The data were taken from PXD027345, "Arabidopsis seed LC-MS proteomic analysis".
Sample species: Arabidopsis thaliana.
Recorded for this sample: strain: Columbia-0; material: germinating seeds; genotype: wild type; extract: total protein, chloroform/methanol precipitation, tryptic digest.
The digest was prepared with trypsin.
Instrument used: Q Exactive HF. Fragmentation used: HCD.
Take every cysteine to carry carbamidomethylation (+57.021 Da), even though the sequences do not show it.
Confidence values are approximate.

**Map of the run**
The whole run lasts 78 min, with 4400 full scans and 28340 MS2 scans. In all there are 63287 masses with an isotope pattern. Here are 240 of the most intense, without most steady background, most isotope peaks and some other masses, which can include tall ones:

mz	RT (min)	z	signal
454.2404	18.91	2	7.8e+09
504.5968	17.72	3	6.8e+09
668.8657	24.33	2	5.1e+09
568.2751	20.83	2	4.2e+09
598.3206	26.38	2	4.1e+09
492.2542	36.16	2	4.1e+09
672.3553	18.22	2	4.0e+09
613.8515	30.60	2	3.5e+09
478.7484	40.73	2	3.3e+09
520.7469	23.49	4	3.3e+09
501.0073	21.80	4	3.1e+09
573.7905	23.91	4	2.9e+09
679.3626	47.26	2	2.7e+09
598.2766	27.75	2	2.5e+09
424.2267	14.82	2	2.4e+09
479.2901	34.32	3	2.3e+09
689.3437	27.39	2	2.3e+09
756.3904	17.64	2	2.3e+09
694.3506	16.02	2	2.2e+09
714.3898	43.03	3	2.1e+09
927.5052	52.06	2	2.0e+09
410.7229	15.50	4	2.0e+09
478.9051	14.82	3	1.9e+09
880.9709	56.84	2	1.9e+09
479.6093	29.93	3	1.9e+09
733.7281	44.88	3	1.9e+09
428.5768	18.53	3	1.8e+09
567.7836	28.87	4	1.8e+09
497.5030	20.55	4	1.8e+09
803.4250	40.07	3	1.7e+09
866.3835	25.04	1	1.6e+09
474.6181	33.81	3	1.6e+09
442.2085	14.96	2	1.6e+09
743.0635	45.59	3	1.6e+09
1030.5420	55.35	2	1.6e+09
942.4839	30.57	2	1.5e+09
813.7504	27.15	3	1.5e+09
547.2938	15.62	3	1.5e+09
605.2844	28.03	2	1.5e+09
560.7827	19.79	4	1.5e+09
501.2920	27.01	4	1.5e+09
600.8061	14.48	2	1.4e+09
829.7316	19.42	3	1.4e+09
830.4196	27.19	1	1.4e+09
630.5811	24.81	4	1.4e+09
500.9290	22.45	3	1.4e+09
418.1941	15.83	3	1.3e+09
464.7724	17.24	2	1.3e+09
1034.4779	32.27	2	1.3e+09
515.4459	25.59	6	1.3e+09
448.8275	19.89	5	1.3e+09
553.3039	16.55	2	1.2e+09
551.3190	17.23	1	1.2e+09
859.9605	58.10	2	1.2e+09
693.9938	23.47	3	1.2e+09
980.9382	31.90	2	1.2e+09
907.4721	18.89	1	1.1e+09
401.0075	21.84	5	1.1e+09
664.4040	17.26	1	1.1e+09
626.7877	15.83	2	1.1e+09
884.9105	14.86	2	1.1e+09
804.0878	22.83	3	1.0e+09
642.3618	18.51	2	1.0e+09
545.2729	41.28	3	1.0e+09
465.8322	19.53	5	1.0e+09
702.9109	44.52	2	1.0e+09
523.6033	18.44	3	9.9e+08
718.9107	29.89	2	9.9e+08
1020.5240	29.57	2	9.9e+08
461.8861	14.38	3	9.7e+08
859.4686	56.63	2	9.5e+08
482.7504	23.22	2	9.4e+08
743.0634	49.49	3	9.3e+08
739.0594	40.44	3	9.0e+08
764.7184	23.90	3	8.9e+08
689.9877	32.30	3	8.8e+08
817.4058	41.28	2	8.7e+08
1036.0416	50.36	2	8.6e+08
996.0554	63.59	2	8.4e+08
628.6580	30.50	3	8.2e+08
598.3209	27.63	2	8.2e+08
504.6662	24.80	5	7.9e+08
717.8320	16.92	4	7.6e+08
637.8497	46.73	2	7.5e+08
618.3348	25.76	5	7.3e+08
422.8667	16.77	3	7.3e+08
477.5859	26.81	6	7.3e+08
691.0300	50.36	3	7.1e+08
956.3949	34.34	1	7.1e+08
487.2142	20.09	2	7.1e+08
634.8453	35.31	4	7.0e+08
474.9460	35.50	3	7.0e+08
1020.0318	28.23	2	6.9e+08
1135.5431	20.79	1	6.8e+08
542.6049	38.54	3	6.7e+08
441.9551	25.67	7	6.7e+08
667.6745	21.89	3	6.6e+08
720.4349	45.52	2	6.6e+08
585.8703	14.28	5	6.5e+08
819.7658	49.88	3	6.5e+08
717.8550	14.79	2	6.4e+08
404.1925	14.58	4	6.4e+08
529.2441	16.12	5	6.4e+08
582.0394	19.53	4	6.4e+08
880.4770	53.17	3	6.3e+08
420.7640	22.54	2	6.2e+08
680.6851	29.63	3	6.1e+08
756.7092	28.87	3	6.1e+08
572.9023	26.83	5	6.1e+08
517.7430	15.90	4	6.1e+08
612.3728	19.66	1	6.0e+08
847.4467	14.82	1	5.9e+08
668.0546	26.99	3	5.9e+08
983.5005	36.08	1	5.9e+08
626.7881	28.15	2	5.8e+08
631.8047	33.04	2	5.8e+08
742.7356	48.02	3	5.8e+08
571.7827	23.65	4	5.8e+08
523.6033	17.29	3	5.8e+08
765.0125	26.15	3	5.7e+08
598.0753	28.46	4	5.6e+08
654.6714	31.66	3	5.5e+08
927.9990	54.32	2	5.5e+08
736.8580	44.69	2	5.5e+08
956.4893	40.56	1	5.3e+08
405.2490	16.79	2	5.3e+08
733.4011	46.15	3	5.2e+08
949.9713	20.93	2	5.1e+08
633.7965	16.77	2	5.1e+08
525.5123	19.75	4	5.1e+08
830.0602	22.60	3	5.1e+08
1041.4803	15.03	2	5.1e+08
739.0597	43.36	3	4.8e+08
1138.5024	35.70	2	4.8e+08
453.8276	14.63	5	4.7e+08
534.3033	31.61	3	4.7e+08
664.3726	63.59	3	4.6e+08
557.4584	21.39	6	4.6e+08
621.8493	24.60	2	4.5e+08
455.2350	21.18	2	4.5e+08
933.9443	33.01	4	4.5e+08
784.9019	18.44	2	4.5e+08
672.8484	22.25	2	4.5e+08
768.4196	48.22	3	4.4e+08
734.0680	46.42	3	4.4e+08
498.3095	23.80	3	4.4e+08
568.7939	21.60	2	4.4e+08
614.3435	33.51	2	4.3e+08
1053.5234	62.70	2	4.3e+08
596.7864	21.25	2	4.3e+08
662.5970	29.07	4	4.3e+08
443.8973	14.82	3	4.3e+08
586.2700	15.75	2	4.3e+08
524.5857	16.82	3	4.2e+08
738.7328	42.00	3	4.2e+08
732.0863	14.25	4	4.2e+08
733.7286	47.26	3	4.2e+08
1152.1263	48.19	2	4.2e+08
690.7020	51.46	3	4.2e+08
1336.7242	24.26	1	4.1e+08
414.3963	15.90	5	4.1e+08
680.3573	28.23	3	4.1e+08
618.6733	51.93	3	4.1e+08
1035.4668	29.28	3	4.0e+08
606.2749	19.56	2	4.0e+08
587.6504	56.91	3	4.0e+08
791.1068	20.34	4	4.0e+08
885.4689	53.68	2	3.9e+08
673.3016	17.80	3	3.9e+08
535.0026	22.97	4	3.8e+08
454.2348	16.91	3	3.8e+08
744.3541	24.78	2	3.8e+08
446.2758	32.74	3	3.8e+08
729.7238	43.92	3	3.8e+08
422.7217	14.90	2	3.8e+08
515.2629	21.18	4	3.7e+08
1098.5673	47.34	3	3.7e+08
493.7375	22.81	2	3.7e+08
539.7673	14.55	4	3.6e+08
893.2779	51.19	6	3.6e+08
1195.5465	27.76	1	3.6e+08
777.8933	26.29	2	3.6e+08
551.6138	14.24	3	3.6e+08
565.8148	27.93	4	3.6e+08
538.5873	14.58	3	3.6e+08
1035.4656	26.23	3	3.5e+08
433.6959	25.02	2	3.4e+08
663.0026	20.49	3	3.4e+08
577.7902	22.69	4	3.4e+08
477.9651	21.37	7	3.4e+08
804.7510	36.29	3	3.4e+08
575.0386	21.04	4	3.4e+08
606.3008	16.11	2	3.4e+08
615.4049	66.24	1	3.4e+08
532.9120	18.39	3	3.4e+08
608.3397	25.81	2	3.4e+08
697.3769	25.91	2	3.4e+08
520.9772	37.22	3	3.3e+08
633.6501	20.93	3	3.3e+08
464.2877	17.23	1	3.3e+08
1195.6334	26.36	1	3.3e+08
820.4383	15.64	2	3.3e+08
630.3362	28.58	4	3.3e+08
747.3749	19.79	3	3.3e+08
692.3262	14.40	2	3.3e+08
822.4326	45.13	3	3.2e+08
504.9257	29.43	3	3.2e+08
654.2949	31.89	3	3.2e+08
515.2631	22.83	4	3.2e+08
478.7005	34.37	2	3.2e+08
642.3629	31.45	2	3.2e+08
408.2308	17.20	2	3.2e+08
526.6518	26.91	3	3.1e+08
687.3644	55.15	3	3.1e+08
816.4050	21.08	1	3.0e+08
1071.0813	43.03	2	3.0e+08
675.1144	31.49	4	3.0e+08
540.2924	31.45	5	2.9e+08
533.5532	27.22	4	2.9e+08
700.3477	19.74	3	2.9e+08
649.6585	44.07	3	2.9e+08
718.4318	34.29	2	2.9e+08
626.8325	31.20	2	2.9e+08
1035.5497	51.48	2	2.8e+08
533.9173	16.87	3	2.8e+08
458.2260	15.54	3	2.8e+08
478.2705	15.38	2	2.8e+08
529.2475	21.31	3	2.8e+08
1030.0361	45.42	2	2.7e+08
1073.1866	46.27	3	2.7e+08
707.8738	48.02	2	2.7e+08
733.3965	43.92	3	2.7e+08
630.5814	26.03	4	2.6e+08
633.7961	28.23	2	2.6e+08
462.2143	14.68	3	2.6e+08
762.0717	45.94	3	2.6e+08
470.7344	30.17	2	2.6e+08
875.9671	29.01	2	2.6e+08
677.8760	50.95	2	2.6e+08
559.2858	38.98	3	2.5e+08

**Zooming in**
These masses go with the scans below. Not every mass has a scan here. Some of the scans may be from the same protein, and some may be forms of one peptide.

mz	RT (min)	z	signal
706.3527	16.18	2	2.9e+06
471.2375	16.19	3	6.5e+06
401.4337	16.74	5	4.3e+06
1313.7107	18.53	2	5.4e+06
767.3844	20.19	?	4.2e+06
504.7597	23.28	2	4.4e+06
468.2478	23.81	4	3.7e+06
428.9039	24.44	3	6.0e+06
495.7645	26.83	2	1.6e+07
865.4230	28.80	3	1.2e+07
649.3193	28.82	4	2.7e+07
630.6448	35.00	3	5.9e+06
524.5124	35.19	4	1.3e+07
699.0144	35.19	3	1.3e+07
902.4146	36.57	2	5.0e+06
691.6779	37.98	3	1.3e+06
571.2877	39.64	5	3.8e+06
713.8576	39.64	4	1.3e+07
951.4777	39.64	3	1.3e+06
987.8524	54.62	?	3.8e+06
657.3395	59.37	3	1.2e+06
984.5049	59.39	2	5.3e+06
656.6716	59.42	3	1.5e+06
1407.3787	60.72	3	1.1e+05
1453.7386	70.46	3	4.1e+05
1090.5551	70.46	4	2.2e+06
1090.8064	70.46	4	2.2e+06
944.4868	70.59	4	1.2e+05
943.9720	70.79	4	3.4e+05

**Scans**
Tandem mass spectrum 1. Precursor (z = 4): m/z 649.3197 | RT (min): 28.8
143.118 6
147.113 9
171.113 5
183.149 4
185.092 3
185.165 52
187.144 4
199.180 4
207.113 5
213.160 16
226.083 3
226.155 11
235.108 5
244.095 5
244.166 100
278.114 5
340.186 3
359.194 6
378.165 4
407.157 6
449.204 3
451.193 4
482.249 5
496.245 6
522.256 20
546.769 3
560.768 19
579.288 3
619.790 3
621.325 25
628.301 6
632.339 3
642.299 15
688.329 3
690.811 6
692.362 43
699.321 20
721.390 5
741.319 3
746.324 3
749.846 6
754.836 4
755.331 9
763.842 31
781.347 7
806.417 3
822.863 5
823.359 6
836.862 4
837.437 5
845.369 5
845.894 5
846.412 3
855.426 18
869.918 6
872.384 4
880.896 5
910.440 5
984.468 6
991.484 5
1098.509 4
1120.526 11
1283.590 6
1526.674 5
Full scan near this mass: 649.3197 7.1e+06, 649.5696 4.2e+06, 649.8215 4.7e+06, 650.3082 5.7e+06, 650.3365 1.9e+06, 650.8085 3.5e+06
Explained peaks:
147.11 y1 +K
244.17 y2 +P
359.19 y3 +D
522.26 y4 +Y
621.33 y5 +V
692.36 y6 +A
855.43 y7 +Y
984.47 y8 +E
1098.51 y9 +N
213.16 b2 +LV
869.92 b15++
226.16 y2-H2O
185.17 a2
143.12 internal AV-CO
171.11 internal AV
185.09 internal PS
207.11 internal YA-CO
226.08 internal NE-H2O
235.11 internal YA
244.10 internal NE
278.11 internal YN
340.19 internal PLE
378.17 internal VYD
407.16 internal EYN
449.20 internal AVYD
451.19 internal PSEH
579.29 internal PSEHK
Best hit: LVPSEHKDSPLEYNEYAVYDPK at M+1
Estimated confidence: strong

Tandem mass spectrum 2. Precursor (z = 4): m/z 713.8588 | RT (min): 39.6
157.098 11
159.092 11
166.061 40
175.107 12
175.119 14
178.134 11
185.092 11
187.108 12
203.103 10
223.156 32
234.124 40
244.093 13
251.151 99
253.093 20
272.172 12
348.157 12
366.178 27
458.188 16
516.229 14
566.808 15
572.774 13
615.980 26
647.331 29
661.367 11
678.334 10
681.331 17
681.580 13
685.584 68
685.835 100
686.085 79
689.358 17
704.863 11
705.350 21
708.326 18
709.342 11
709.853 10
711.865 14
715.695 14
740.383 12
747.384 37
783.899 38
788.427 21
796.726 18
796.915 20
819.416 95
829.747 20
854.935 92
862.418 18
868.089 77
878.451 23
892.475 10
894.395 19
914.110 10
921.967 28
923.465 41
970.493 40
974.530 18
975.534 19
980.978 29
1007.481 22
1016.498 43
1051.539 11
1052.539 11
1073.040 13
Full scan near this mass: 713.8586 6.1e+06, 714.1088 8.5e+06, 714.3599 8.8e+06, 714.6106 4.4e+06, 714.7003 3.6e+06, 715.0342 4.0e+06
Explained peaks:
175.12 y1 +R
661.37 y6
566.81 y10++
704.86 y12++ +FE
740.38 y13++ +A
783.90 y14++ +S
819.42 y15++ +A
854.94 y16++ +A
923.47 y17++ +H
615.98 y17+++
980.98 y18++ +D
1016.50 y19++ +A
1073.04 y20++ +L
715.70 y20+++
796.73 y22+++ +NE
829.75 y23+++ +V
868.09 y24+++ +D
685.58 y25++++ +H
251.15 b2 +LH
366.18 b3 +D
708.33 b6 +VNE
1007.48 b9 +LAD
572.77 b10++ +H
223.16 a2
244.09 internal NE
253.09 internal HD
348.16 internal AFE
458.19 internal DVNE
685.84 y25++++ M+1
686.09 y25++++ M+2
Best hit: LHDVNELADHAASAFETVRDINTASR
Estimated confidence: very strong

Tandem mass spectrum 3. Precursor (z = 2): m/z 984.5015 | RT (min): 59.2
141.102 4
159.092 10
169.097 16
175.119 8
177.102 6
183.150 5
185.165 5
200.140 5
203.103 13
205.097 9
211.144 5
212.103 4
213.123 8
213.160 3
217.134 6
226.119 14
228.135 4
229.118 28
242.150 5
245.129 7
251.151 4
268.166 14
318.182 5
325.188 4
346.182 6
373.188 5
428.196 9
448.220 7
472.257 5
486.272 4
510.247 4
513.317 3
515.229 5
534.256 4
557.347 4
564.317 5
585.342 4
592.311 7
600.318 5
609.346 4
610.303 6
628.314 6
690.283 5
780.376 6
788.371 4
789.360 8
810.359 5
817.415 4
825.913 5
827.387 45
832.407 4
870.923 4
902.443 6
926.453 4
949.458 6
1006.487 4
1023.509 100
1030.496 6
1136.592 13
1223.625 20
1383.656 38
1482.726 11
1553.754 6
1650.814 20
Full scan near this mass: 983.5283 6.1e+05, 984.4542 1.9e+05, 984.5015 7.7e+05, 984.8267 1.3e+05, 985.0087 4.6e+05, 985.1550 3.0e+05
Explained peaks:
175.12 y1 +R
510.25 y4 +MFG
827.39 y7 +PGY
926.45 y8 +V
1023.51 y9 +P
1136.59 y10 +L
1223.63 y11 +S
1383.66 y12 +C
1482.73 y13 +V
1553.75 y14 +A
1650.81 y15 +P
825.91 y15++
205.10 b2 +GF
318.18 b3 +L
486.27 b5 +PA
585.34 b6 +V
832.41 b8 +CS
810.36 y7-NH3
1006.49 y9-NH3
177.10 a2
557.35 a6
141.10 internal PA-CO
169.10 internal PA
183.15 internal LP-CO
211.14 internal LP
268.17 internal PAV
428.20 internal PAVC
515.23 internal PAVCS
628.31 internal PAVCSL
Best hit: GFLPAVCSLPVPGYMFGR
Estimated confidence: very strong

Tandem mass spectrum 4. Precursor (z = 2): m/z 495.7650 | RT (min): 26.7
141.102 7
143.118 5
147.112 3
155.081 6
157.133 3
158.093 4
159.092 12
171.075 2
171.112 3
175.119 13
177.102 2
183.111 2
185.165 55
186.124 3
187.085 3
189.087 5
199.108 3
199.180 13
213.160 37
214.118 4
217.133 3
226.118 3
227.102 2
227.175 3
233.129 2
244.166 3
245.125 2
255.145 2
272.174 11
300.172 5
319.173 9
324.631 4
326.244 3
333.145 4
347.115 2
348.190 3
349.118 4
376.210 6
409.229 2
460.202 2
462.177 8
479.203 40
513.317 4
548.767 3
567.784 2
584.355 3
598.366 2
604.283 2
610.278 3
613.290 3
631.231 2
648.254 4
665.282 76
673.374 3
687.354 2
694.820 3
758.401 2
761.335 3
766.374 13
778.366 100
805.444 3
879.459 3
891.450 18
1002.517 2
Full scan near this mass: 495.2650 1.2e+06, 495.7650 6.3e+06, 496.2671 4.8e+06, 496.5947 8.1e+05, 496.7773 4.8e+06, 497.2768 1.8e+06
Explained peaks:
175.12 y1 +R
319.17 y3 +GS
479.20 y4 +C
665.28 y5 +W
333.15 y5++
778.37 y6 +L
891.45 y7 +L
213.16 b2 +VL
326.24 b3 +L
158.09 y1-NH3
245.13 y2-NH3
462.18 y4-NH3
648.25 y5-NH3
324.63 y5-NH3++
761.34 y6-NH3
185.17 a2
199.18 internal LL-CO
227.18 internal LL
272.17 internal LW-CO
300.17 internal LW
347.12 internal WC
460.20 internal LWC
159.09 imm W
Best hit: VLLWCGSR
Estimated confidence: very strong

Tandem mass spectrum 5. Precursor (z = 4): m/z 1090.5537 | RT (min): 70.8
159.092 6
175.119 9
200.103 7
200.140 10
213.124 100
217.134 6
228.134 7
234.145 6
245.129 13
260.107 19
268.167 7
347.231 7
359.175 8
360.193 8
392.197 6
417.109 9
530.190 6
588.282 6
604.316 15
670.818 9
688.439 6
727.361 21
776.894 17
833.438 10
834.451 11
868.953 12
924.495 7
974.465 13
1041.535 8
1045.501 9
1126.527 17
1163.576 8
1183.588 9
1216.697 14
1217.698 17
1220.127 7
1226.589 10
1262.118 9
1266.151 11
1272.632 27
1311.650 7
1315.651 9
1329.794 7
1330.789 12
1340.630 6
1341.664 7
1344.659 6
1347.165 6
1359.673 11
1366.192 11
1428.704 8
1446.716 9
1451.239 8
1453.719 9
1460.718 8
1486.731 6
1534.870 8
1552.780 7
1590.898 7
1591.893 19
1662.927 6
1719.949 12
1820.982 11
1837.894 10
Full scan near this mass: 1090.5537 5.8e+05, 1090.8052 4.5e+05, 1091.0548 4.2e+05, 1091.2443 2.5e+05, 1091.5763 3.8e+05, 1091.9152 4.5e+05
Explained peaks:
834.45 y7
1272.63 y11
1359.67 y12 +S
1460.72 y13 +T
1837.89 y16 +TEF
1126.53 y20++
1226.59 y22++ +SL
1262.12 y23++ +A
1311.65 y24++ +V
1347.17 y25++ +A
1340.63 b12
670.82 b12++
1453.72 b13 +L
727.36 b13++
1552.78 b14 +V
776.89 b14++
833.44 b15++ +L
868.95 b16++ +A
1341.66 y12-H2O
Best hit: YGFTAVDRPEGFLVLAVASLGEEVTEFTSPPEDTKTLEDK at M+1
Estimated confidence: strong

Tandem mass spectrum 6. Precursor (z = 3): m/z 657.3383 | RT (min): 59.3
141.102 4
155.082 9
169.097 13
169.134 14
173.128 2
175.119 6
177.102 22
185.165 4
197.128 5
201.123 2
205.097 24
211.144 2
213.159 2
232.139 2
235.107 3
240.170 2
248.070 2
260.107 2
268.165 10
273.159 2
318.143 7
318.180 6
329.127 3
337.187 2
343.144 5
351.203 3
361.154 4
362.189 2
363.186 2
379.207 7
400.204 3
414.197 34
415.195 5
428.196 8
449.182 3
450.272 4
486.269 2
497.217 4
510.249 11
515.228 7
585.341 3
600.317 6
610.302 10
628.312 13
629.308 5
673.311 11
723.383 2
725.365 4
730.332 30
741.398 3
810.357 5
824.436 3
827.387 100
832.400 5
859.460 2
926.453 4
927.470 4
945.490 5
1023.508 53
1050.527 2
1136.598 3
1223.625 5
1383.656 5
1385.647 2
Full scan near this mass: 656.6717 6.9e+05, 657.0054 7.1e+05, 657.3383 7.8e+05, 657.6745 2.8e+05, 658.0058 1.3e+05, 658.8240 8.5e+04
Explained peaks:
175.12 y1 +R
232.14 y2 +G
379.21 y3 +F
510.25 y4 +M
673.31 y5 +Y
730.33 y6 +G
827.39 y7 +P
414.20 y7++
926.45 y8 +V
1023.51 y9 +P
1136.60 y10 +L
1223.63 y11 +S
1383.66 y12 +C
205.10 b2 +GF
318.18 b3 +L
486.27 b5 +PA
585.34 b6 +V
832.40 b8 +CS
945.49 b9 +L
810.36 y7-NH3
927.47 b9-H2O
177.10 a2
141.10 internal PA-CO
155.08 internal PG
169.10 internal PA
169.13 internal PV-CO
173.13 internal SL-CO
197.13 internal PV
201.12 internal SL
211.14 internal LP
248.07 internal CS
260.11 internal VC
268.17 internal PAV
318.14 internal PGY
343.14 internal CSL-H2O
351.20 internal PVPG
361.15 internal CSL
428.20 internal PAVC
449.18 internal PGYM
515.23 internal PAVCS
628.31 internal PAVCSL
Best hit: GFLPAVCSLPVPGYMFGR at M+2
Estimated confidence: very strong

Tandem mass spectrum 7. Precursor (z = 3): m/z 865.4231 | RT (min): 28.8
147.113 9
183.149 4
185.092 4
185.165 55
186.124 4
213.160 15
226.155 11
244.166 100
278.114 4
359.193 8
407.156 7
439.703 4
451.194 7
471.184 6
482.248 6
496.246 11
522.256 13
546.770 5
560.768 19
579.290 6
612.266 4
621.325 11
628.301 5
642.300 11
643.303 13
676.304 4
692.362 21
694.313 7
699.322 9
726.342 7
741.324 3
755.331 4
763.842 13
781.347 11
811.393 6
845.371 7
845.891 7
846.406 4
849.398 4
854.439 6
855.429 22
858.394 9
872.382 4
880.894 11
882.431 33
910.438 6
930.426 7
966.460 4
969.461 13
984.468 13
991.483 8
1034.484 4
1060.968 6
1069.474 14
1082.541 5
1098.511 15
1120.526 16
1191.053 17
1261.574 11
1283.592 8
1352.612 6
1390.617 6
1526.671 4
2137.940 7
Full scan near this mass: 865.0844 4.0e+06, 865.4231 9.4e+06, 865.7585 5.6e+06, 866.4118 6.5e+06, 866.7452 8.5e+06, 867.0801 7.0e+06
Explained peaks:
147.11 y1 +K
244.17 y2 +P
359.19 y3 +D
522.26 y4 +Y
621.33 y5 +V
692.36 y6 +A
855.43 y7 +Y
984.47 y8 +E
1098.51 y9 +N
1261.57 y10 +Y
1390.62 y11 +E
1034.48 y17++
1191.05 y20++ +PSE
213.16 b2 +LV
226.16 y2-H2O
966.46 y8-H2O
185.17 a2
185.09 internal PS
278.11 internal YN
407.16 internal EYN
451.19 internal PSEH
579.29 internal PSEHK
694.31 internal PSEHKD
Best hit: LVPSEHKDSPLEYNEYAVYDPK at M+1
Estimated confidence: very strong

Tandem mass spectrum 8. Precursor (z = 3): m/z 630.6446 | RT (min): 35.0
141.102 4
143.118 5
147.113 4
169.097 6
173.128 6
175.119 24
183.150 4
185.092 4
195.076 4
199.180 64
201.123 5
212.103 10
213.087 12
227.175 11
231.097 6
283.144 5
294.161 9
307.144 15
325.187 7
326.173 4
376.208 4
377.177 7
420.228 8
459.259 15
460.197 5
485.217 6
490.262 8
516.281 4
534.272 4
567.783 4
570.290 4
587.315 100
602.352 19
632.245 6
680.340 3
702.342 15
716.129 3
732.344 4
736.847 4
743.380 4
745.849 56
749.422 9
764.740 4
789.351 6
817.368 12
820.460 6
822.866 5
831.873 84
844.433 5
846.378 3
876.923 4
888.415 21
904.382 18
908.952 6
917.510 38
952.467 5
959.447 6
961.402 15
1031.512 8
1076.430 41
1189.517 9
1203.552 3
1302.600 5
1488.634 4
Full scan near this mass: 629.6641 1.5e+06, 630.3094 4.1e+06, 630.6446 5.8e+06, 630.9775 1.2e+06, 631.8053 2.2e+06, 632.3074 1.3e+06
Explained peaks:
175.12 y1 +R
377.18 y3 +SD
490.26 y4 +L
587.32 y5 +P
294.16 y5++
702.34 y6 +D
817.37 y7 +D
1203.55 y11
745.85 y13++ +MR
831.87 y15++ +GD
888.42 y16++ +I
227.18 b2 +LI
743.38 b7
1302.60 b12
570.29 y5-NH3
736.85 y13-H2O++
822.87 y15-H2O++
199.18 a2
173.13 internal LS-CO
185.09 internal DP-CO
201.12 internal LS
213.09 internal DP
326.17 internal DPL
460.20 internal GDMR
Best hit: LIGDMRGDTLDDPLSDR at M+1
Estimated confidence: very strong

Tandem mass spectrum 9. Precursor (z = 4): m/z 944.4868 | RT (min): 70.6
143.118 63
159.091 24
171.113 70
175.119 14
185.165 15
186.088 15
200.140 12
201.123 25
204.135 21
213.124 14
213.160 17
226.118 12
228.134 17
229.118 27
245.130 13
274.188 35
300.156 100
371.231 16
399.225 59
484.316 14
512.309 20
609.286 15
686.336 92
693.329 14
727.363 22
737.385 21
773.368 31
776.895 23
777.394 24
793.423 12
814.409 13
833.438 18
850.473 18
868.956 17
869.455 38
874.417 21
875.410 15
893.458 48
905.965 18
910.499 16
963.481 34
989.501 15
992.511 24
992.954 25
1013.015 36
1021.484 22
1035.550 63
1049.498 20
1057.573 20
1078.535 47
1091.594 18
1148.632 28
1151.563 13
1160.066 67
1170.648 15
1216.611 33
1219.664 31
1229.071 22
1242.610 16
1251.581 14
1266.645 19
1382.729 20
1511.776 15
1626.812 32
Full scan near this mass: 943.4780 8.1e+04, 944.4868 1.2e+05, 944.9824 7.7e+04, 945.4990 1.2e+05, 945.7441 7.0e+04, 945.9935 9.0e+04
Explained peaks:
686.34 y6
773.37 y7 +S
874.42 y8 +T
1021.48 y9 +F
1251.58 y11 +TE
727.36 b13++
776.90 b14++ +V
833.44 b15++ +L
868.96 b16++ +A
1151.56 y22-NH3++
300.16 internal LGE
371.23 internal VASL
777.39 b14++ M+1
869.46 b16++ M+1
Best hit: YGFTAVDRPEGFLVLAVASLGEEVTEFTSPPEDTK at M+3
Estimated confidence: strong

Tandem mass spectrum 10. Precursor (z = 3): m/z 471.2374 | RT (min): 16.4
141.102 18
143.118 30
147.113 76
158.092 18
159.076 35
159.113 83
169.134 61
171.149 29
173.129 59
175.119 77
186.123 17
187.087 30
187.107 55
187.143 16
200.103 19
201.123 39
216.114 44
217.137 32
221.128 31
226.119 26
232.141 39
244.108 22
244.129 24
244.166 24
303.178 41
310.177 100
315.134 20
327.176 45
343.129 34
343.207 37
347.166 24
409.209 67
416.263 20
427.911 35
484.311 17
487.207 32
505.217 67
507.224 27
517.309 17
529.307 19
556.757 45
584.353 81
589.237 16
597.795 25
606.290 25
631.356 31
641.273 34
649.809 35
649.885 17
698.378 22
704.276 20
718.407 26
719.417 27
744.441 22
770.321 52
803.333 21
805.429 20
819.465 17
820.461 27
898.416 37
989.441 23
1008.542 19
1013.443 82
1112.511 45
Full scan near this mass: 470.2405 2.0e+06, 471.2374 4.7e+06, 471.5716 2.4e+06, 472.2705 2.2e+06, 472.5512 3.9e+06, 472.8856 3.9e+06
Explained peaks:
147.11 y1 +K
310.18 y2 +Y
641.27 y5 +SED
770.32 y6 +E
898.42 y7 +K
1013.44 y8 +D
507.22 y8++
1112.51 y9 +V
556.76 y9++
606.29 y10++ +V
649.81 y11++ +S
201.12 b2 +IS
173.13 a2
Best hit: ISVVDKESEDYK
Estimated confidence: very strong

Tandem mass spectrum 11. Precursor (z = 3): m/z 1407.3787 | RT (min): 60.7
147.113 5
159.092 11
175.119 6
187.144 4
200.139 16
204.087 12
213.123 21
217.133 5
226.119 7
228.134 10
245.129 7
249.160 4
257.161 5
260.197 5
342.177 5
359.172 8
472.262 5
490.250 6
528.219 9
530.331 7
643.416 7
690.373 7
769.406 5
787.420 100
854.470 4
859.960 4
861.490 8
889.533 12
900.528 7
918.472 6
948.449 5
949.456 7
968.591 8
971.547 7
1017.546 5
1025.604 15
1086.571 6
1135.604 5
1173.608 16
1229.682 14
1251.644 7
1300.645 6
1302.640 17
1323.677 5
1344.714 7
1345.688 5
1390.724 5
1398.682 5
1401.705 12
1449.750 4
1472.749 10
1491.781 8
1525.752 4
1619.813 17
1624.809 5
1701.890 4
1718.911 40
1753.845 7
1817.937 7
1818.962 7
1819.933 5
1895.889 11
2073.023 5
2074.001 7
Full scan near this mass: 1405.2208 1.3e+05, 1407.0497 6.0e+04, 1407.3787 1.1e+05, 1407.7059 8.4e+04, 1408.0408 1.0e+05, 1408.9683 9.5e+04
Explained peaks:
147.11 y1 +K
260.20 y2 +I
490.25 y4 +DD
690.37 y6 +SL
787.42 y7 +P
971.55 y9 +AI
1086.57 y10 +D
1173.61 y11 +S
1302.64 y12 +E
1401.71 y13 +V
1472.75 y14 +A
1619.81 y15 +F
1718.91 y16 +V
859.96 y16++
1323.68 b11
1525.75 b13 +SD
1624.81 b14 +V
1753.85 b15 +E
2073.02 b18 +YGV
1300.65 b23++
769.41 y7-H2O
1701.89 y16-NH3
249.16 a2
200.14 internal VQ-CO
228.13 internal VQ
342.18 internal VQN
Best hit: YLETTYEPVKVSDVEYGVSVQNVFAVESDAIPSLDDIK at M+1
Estimated confidence: strong

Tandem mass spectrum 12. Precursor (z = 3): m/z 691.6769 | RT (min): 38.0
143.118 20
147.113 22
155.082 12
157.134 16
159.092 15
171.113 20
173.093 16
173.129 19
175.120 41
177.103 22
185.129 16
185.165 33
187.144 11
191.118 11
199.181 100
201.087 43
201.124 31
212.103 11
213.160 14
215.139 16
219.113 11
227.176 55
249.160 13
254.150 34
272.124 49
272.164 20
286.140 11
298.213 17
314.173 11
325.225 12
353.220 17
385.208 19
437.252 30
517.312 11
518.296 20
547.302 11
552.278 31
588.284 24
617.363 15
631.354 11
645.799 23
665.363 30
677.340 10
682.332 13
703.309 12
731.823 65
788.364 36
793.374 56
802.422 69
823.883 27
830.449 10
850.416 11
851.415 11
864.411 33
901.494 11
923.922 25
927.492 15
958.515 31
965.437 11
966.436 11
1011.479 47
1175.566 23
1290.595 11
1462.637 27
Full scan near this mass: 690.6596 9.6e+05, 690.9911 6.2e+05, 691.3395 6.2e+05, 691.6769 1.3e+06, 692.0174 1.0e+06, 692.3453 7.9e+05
Explained peaks:
175.12 y1 +R
437.25 y3 +YV
552.28 y4 +D
665.36 y5 +L
802.42 y6 +H
901.49 y7 +V
958.52 y8 +G
1175.57 y10 +GC
588.28 y10++
1290.60 y11 +D
645.80 y11++
703.31 y12++ +D
1462.64 y13 +G
731.82 y13++
788.36 y14++ +L
823.88 y15++ +A
923.92 y17++ +AE
227.18 b2 +LI
298.21 b3 +A
199.18 a2
143.12 internal LG-CO
157.13 internal IA-CO
171.11 internal LG
173.09 internal AE-CO
185.13 internal IA
201.09 internal AE
272.12 internal AEA
286.14 internal LGD
314.17 internal IAE
385.21 internal IAEA
Best hit: LIAEALGDDGCGVHLDYVR
Estimated confidence: very strong

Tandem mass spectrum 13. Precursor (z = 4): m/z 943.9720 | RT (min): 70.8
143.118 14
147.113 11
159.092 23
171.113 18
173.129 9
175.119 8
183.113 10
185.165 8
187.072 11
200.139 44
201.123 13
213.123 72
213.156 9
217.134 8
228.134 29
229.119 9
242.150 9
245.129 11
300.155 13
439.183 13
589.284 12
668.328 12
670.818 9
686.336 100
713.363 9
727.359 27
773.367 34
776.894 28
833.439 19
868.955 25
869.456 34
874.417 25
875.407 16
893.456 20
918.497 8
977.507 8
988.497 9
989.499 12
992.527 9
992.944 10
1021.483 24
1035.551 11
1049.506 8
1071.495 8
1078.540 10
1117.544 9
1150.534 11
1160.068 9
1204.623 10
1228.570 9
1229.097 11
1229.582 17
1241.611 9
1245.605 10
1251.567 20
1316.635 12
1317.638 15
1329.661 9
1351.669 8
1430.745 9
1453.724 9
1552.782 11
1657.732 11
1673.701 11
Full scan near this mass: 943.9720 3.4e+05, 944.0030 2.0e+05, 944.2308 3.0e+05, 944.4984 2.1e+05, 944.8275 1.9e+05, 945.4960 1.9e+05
Explained peaks:
147.11 y1 +K
589.28 y5
686.34 y6 +P
773.37 y7 +S
874.42 y8 +T
1021.48 y9 +F
1150.53 y10 +E
1251.57 y11 +T
670.82 b12++
1453.72 b13 +L
727.36 b13++
1552.78 b14 +V
776.89 b14++
833.44 b15++ +L
868.96 b16++ +A
918.50 b17++ +V
668.33 y6-H2O
242.15 internal AVA
300.16 internal LGE
439.18 internal PPED
869.46 b16++ M+1
Best hit: YGFTAVDRPEGFLVLAVASLGEEVTEFTSPPEDTK at M+1
Estimated confidence: strong

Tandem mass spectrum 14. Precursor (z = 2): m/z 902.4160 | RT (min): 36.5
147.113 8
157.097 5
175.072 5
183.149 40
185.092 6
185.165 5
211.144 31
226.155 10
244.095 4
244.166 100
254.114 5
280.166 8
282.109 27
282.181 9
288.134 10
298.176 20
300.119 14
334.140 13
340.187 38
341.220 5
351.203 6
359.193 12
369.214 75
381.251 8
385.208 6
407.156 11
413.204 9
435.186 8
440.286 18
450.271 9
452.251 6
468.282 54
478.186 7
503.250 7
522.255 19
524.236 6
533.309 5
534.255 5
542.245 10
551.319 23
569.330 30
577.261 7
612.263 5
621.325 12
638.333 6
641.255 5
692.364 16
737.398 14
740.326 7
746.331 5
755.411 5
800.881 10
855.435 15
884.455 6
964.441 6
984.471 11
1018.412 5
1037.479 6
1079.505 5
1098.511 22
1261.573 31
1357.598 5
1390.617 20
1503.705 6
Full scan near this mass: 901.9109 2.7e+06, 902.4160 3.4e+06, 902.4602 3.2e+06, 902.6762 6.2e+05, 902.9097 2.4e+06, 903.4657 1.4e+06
Explained peaks:
147.11 y1 +K
244.17 y2 +P
359.19 y3 +D
522.26 y4 +Y
621.33 y5 +V
692.36 y6 +A
984.47 y8 +EY
1098.51 y9 +N
1261.57 y10 +Y
1390.62 y11 +E
1503.71 y12 +L
800.88 y13++ +P
300.12 b3 +DSP
413.20 b4 +L
542.25 b5 +E
226.16 y2-H2O
282.11 b3-H2O
524.24 b5-H2O
175.07 a2
385.21 a4
280.17 internal SPL-H2O
298.18 internal SPL
340.19 internal PLE
407.16 internal EYN
503.25 internal PLEY
Best hit: DSPLEYNEYAVYDPK at M+1
Estimated confidence: very strong

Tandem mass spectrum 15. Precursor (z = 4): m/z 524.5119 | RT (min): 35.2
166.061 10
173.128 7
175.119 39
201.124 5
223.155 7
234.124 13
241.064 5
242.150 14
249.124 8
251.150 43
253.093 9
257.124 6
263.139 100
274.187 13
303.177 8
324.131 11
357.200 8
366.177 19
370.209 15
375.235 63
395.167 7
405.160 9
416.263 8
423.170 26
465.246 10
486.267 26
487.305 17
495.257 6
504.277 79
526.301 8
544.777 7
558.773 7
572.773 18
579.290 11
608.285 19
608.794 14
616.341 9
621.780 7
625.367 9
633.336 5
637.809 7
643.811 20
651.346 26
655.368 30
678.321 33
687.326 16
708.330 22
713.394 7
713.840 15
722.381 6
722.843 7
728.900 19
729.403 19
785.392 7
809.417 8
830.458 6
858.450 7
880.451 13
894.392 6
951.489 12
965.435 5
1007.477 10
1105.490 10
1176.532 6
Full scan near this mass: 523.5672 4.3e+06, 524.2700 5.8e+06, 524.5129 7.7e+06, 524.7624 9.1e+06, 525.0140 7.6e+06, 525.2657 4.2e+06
Against scan 2, the neutral mass is about 757.39 Da lighter. Shared peaks include scan 2's b2, b3, b6, b9, b10++ and y1. Shifted by that mass, divided by the ion's charge: that scan's y17++ to 544.78 (y10++ here), y19++ to 637.81 (y12++ here).
Explained peaks:
175.12 y1 +R
274.19 y2 +V
375.24 y3 +T
504.28 y4 +E
651.35 y5 +F
722.38 y6 +A
809.42 y7 +S
880.45 y8 +A
951.49 y9 +A
544.78 y10++ +H
637.81 y12++ +AD
251.15 b2 +LH
366.18 b3 +D
465.25 b4 +V
579.29 b5 +N
708.33 b6 +E
1007.48 b9 +LAD
572.77 b10++ +H
608.29 b11++ +A
643.81 b12++ +A
687.33 b13++ +S
722.84 b14++ +A
486.27 y4-H2O
633.34 y5-H2O
678.32 b13-H2O++
713.84 b14-H2O++
223.16 a2
173.13 internal TV-CO
201.12 internal TV
253.09 internal HD
324.13 internal ADH
395.17 internal ADHA
Best hit: LHDVNELADHAASAFETVR
Estimated confidence: very strong

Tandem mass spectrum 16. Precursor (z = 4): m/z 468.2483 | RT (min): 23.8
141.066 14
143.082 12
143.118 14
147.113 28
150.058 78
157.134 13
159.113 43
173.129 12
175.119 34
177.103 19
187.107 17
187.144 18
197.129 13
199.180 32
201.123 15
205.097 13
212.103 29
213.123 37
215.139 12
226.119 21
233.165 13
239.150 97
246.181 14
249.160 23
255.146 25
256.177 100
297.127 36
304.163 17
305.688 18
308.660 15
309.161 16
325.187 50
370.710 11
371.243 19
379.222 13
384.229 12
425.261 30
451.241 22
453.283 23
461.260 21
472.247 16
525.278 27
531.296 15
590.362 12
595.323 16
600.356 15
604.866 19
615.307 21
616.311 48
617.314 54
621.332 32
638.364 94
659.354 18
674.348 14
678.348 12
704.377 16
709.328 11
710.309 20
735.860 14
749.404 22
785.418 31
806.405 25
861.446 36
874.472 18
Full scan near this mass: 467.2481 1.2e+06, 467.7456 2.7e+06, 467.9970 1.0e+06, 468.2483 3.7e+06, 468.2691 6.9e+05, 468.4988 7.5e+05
Explained peaks:
147.11 y1 +K
246.18 y2 +V
173.13 y3++ +V
384.23 y6++ +YKM
678.35 y11++
735.86 y12++ +D
201.12 b2 +IS
Best hit: ISVVDKESEDYKMVVK at M+1
Estimated confidence: moderate

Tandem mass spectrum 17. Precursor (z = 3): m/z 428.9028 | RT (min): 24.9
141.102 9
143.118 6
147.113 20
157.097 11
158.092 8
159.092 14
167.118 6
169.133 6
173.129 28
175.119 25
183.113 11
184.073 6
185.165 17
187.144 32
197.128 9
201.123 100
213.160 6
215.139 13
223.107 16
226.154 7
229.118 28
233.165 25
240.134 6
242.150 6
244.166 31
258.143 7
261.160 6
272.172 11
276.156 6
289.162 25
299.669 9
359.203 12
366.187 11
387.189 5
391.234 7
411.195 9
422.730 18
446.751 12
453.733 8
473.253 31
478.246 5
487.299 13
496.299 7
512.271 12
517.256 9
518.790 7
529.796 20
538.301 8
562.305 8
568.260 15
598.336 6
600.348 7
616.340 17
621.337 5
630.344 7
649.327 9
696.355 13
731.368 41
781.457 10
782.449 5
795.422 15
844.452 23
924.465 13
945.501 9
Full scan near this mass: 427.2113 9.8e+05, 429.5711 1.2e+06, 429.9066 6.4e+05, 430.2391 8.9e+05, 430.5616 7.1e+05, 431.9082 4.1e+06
Explained peaks:
147.11 y1 +K
276.16 y2 +E
568.26 y4 +YE
696.36 y5 +K
795.42 y6 +V
924.47 y7 +E
512.27 y8++ +V
261.16 b2 +FL
258.14 y2-H2O
387.19 y3-H2O
453.73 y7-H2O++
233.17 a2
Best hit: FLVEVKYEEK at M+1
Estimated confidence: very strong

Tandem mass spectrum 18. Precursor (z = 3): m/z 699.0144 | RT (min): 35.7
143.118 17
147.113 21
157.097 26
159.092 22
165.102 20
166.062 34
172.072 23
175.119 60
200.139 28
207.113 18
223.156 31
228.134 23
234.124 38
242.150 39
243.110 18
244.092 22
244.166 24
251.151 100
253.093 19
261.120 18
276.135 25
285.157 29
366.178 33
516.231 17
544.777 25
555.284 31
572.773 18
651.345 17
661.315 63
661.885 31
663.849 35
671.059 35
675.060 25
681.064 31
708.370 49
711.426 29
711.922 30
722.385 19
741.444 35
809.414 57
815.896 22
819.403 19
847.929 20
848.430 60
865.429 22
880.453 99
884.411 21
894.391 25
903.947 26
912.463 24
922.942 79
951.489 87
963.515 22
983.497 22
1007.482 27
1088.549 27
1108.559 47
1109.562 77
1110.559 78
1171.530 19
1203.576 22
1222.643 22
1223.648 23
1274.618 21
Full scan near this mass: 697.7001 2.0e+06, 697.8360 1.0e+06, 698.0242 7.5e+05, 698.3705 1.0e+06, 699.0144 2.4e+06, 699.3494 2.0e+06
Same neutral mass as scan 15, at another charge. Shared peaks include scan 15's b10++, y1, y5, y6, y7, y8, y9 and y10++.
Explained peaks:
175.12 y1 +R
651.35 y5
722.39 y6 +A
809.41 y7 +S
880.45 y8 +A
951.49 y9 +A
1088.55 y10 +H
544.78 y10++
1203.58 y11 +D
1274.62 y12 +A
815.90 y15++ +NEL
865.43 y16++ +V
922.94 y17++ +D
661.32 y18+++ +H
251.15 b2 +LH
366.18 b3 +D
1007.48 b9
572.77 b10++ +H
223.16 a2
Best hit: LHDVNELADHAASAFETVR
Estimated confidence: very strong

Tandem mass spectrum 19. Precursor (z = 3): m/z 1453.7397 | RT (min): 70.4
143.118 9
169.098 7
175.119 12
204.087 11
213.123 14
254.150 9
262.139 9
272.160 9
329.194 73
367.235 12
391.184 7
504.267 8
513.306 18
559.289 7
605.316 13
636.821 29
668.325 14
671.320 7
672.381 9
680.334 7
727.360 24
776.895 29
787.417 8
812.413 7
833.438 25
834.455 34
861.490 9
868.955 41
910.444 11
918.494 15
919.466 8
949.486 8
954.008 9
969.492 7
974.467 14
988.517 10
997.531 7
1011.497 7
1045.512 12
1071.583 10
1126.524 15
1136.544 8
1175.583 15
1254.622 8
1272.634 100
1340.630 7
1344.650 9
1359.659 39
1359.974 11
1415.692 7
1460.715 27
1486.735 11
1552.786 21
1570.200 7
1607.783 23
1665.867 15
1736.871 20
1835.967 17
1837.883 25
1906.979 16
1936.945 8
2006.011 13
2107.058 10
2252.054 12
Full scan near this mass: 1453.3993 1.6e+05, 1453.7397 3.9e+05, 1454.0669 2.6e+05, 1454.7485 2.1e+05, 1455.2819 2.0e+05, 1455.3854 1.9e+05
Explained peaks:
262.14 y2 +DK
391.18 y3 +E
504.27 y4 +L
605.32 y5 +T
834.46 y7 +TK
949.49 y8 +D
1175.58 y10 +PE
1272.63 y11 +P
636.82 y11++
1359.66 y12 +S
680.33 y12++
1460.72 y13 +T
1607.78 y14 +F
1837.88 y16 +TE
1936.95 y17 +V
2252.05 y20 +GEE
1126.52 y20++
910.44 b8
1136.54 b10 +PE
1340.63 b12 +GF
727.36 b13++ +L
1552.79 b14 +V
776.90 b14++
1665.87 b15 +L
833.44 b15++
868.96 b16++ +A
1835.97 b17 +V
918.49 b17++
954.01 b18++ +A
997.53 b19++ +S
1254.62 y11-H2O
988.52 b19-H2O++
254.15 internal TAV-H2O
272.16 internal TAV
668.33 internal PPEDTK
Best hit: YGFTAVDRPEGFLVLAVASLGEEVTEFTSPPEDTKTLEDK at M+1
Estimated confidence: very strong

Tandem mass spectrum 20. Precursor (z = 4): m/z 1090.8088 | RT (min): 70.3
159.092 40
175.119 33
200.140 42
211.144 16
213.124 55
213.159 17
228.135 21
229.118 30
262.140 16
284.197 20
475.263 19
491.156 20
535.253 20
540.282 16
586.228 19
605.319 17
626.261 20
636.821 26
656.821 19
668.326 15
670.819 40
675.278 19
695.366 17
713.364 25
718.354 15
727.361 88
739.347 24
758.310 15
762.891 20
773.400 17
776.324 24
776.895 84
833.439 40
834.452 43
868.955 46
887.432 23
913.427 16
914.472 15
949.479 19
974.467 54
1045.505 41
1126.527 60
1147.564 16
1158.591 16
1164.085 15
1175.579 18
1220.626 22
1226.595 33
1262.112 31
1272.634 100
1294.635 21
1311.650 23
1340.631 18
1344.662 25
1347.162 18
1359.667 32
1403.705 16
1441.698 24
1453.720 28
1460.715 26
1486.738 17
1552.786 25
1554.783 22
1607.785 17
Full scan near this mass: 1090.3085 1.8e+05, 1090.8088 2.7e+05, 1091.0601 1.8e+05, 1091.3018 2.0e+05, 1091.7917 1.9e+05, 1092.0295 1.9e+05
Explained peaks:
262.14 y2 +DK
605.32 y5 +TLE
834.45 y7 +TK
949.48 y8 +D
1175.58 y10 +PE
1272.63 y11 +P
636.82 y11++
1359.67 y12 +S
1460.72 y13 +T
1607.79 y14 +F
1126.53 y20++
1226.60 y22++ +SL
1262.11 y23++ +A
1311.65 y24++ +V
1347.16 y25++ +A
1403.71 y26++ +L
1340.63 b12
670.82 b12++
1453.72 b13 +L
727.36 b13++
1552.79 b14 +V
776.90 b14++
833.44 b15++ +L
868.96 b16++ +A
718.35 b13-H2O++
213.16 internal LV
229.12 internal EV
284.20 internal VLA
668.33 internal PPEDTK
Best hit: YGFTAVDRPEGFLVLAVASLGEEVTEFTSPPEDTKTLEDK at M+2
Estimated confidence: strong

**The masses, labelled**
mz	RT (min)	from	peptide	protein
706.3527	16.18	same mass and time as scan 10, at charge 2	ISVVDKESEDYK	PARP3
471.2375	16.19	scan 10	ISVVDKESEDYK	PARP3
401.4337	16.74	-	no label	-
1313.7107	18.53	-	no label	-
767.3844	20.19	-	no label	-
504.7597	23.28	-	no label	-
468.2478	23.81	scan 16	ISVVDKESEDYKMVVK at M+1 (uncertain)	PARP3, if the peptide is right
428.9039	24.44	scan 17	FLVEVKYEEK at M+1	PARP3
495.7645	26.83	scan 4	VLLWCGSR	PARP3
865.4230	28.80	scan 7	LVPSEHKDSPLEYNEYAVYDPK at M+1	PARP3
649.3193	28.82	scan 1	LVPSEHKDSPLEYNEYAVYDPK at M+1	PARP3
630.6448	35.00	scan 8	LIGDMRGDTLDDPLSDR at M+1	PARP3
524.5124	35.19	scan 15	LHDVNELADHAASAFETVR	PARP3
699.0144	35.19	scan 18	LHDVNELADHAASAFETVR	PARP3
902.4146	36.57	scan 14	DSPLEYNEYAVYDPK at M+1	PARP3
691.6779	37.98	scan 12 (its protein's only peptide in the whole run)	LIAEALGDDGCGVHLDYVR	RBSK (rests on one peptide)
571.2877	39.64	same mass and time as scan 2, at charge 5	LHDVNELADHAASAFETVRDINTASR	PARP3
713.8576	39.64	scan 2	LHDVNELADHAASAFETVRDINTASR	PARP3
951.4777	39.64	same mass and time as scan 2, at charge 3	LHDVNELADHAASAFETVRDINTASR	PARP3
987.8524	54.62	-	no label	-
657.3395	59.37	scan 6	GFLPAVCSLPVPGYMFGR at M+2	PARP3
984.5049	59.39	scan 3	GFLPAVCSLPVPGYMFGR	PARP3
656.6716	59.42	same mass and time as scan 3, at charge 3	GFLPAVCSLPVPGYMFGR	PARP3
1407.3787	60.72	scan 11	YLETTYEPVKVSDVEYGVSVQNVFAVESDAIPSLDDIK at M+1	PARP3
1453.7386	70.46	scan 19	YGFTAVDRPEGFLVLAVASLGEEVTEFTSPPEDTKTLEDK at M+1	PARP3
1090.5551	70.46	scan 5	YGFTAVDRPEGFLVLAVASLGEEVTEFTSPPEDTKTLEDK at M+1	PARP3
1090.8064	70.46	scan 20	YGFTAVDRPEGFLVLAVASLGEEVTEFTSPPEDTKTLEDK at M+2	PARP3
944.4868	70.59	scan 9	YGFTAVDRPEGFLVLAVASLGEEVTEFTSPPEDTK at M+3	PARP3
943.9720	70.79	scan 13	YGFTAVDRPEGFLVLAVASLGEEVTEFTSPPEDTK at M+1	PARP3

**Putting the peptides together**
- Scans 1, 2, 3, 4, 5, 6, 7, 8, 9, 10, 11, 13, 14, 15, 17, 18, 19 and 20: 12 peptides of Protein ADP-ribosyltransferase PARP3 (PARP3, Q9FK91). These scans cover residues 540-582, 590-601, 606-643, 649-656, 667-684, 698-737, 768-789 and 795-804 of its 814 residues. Scan 16 may belong here too.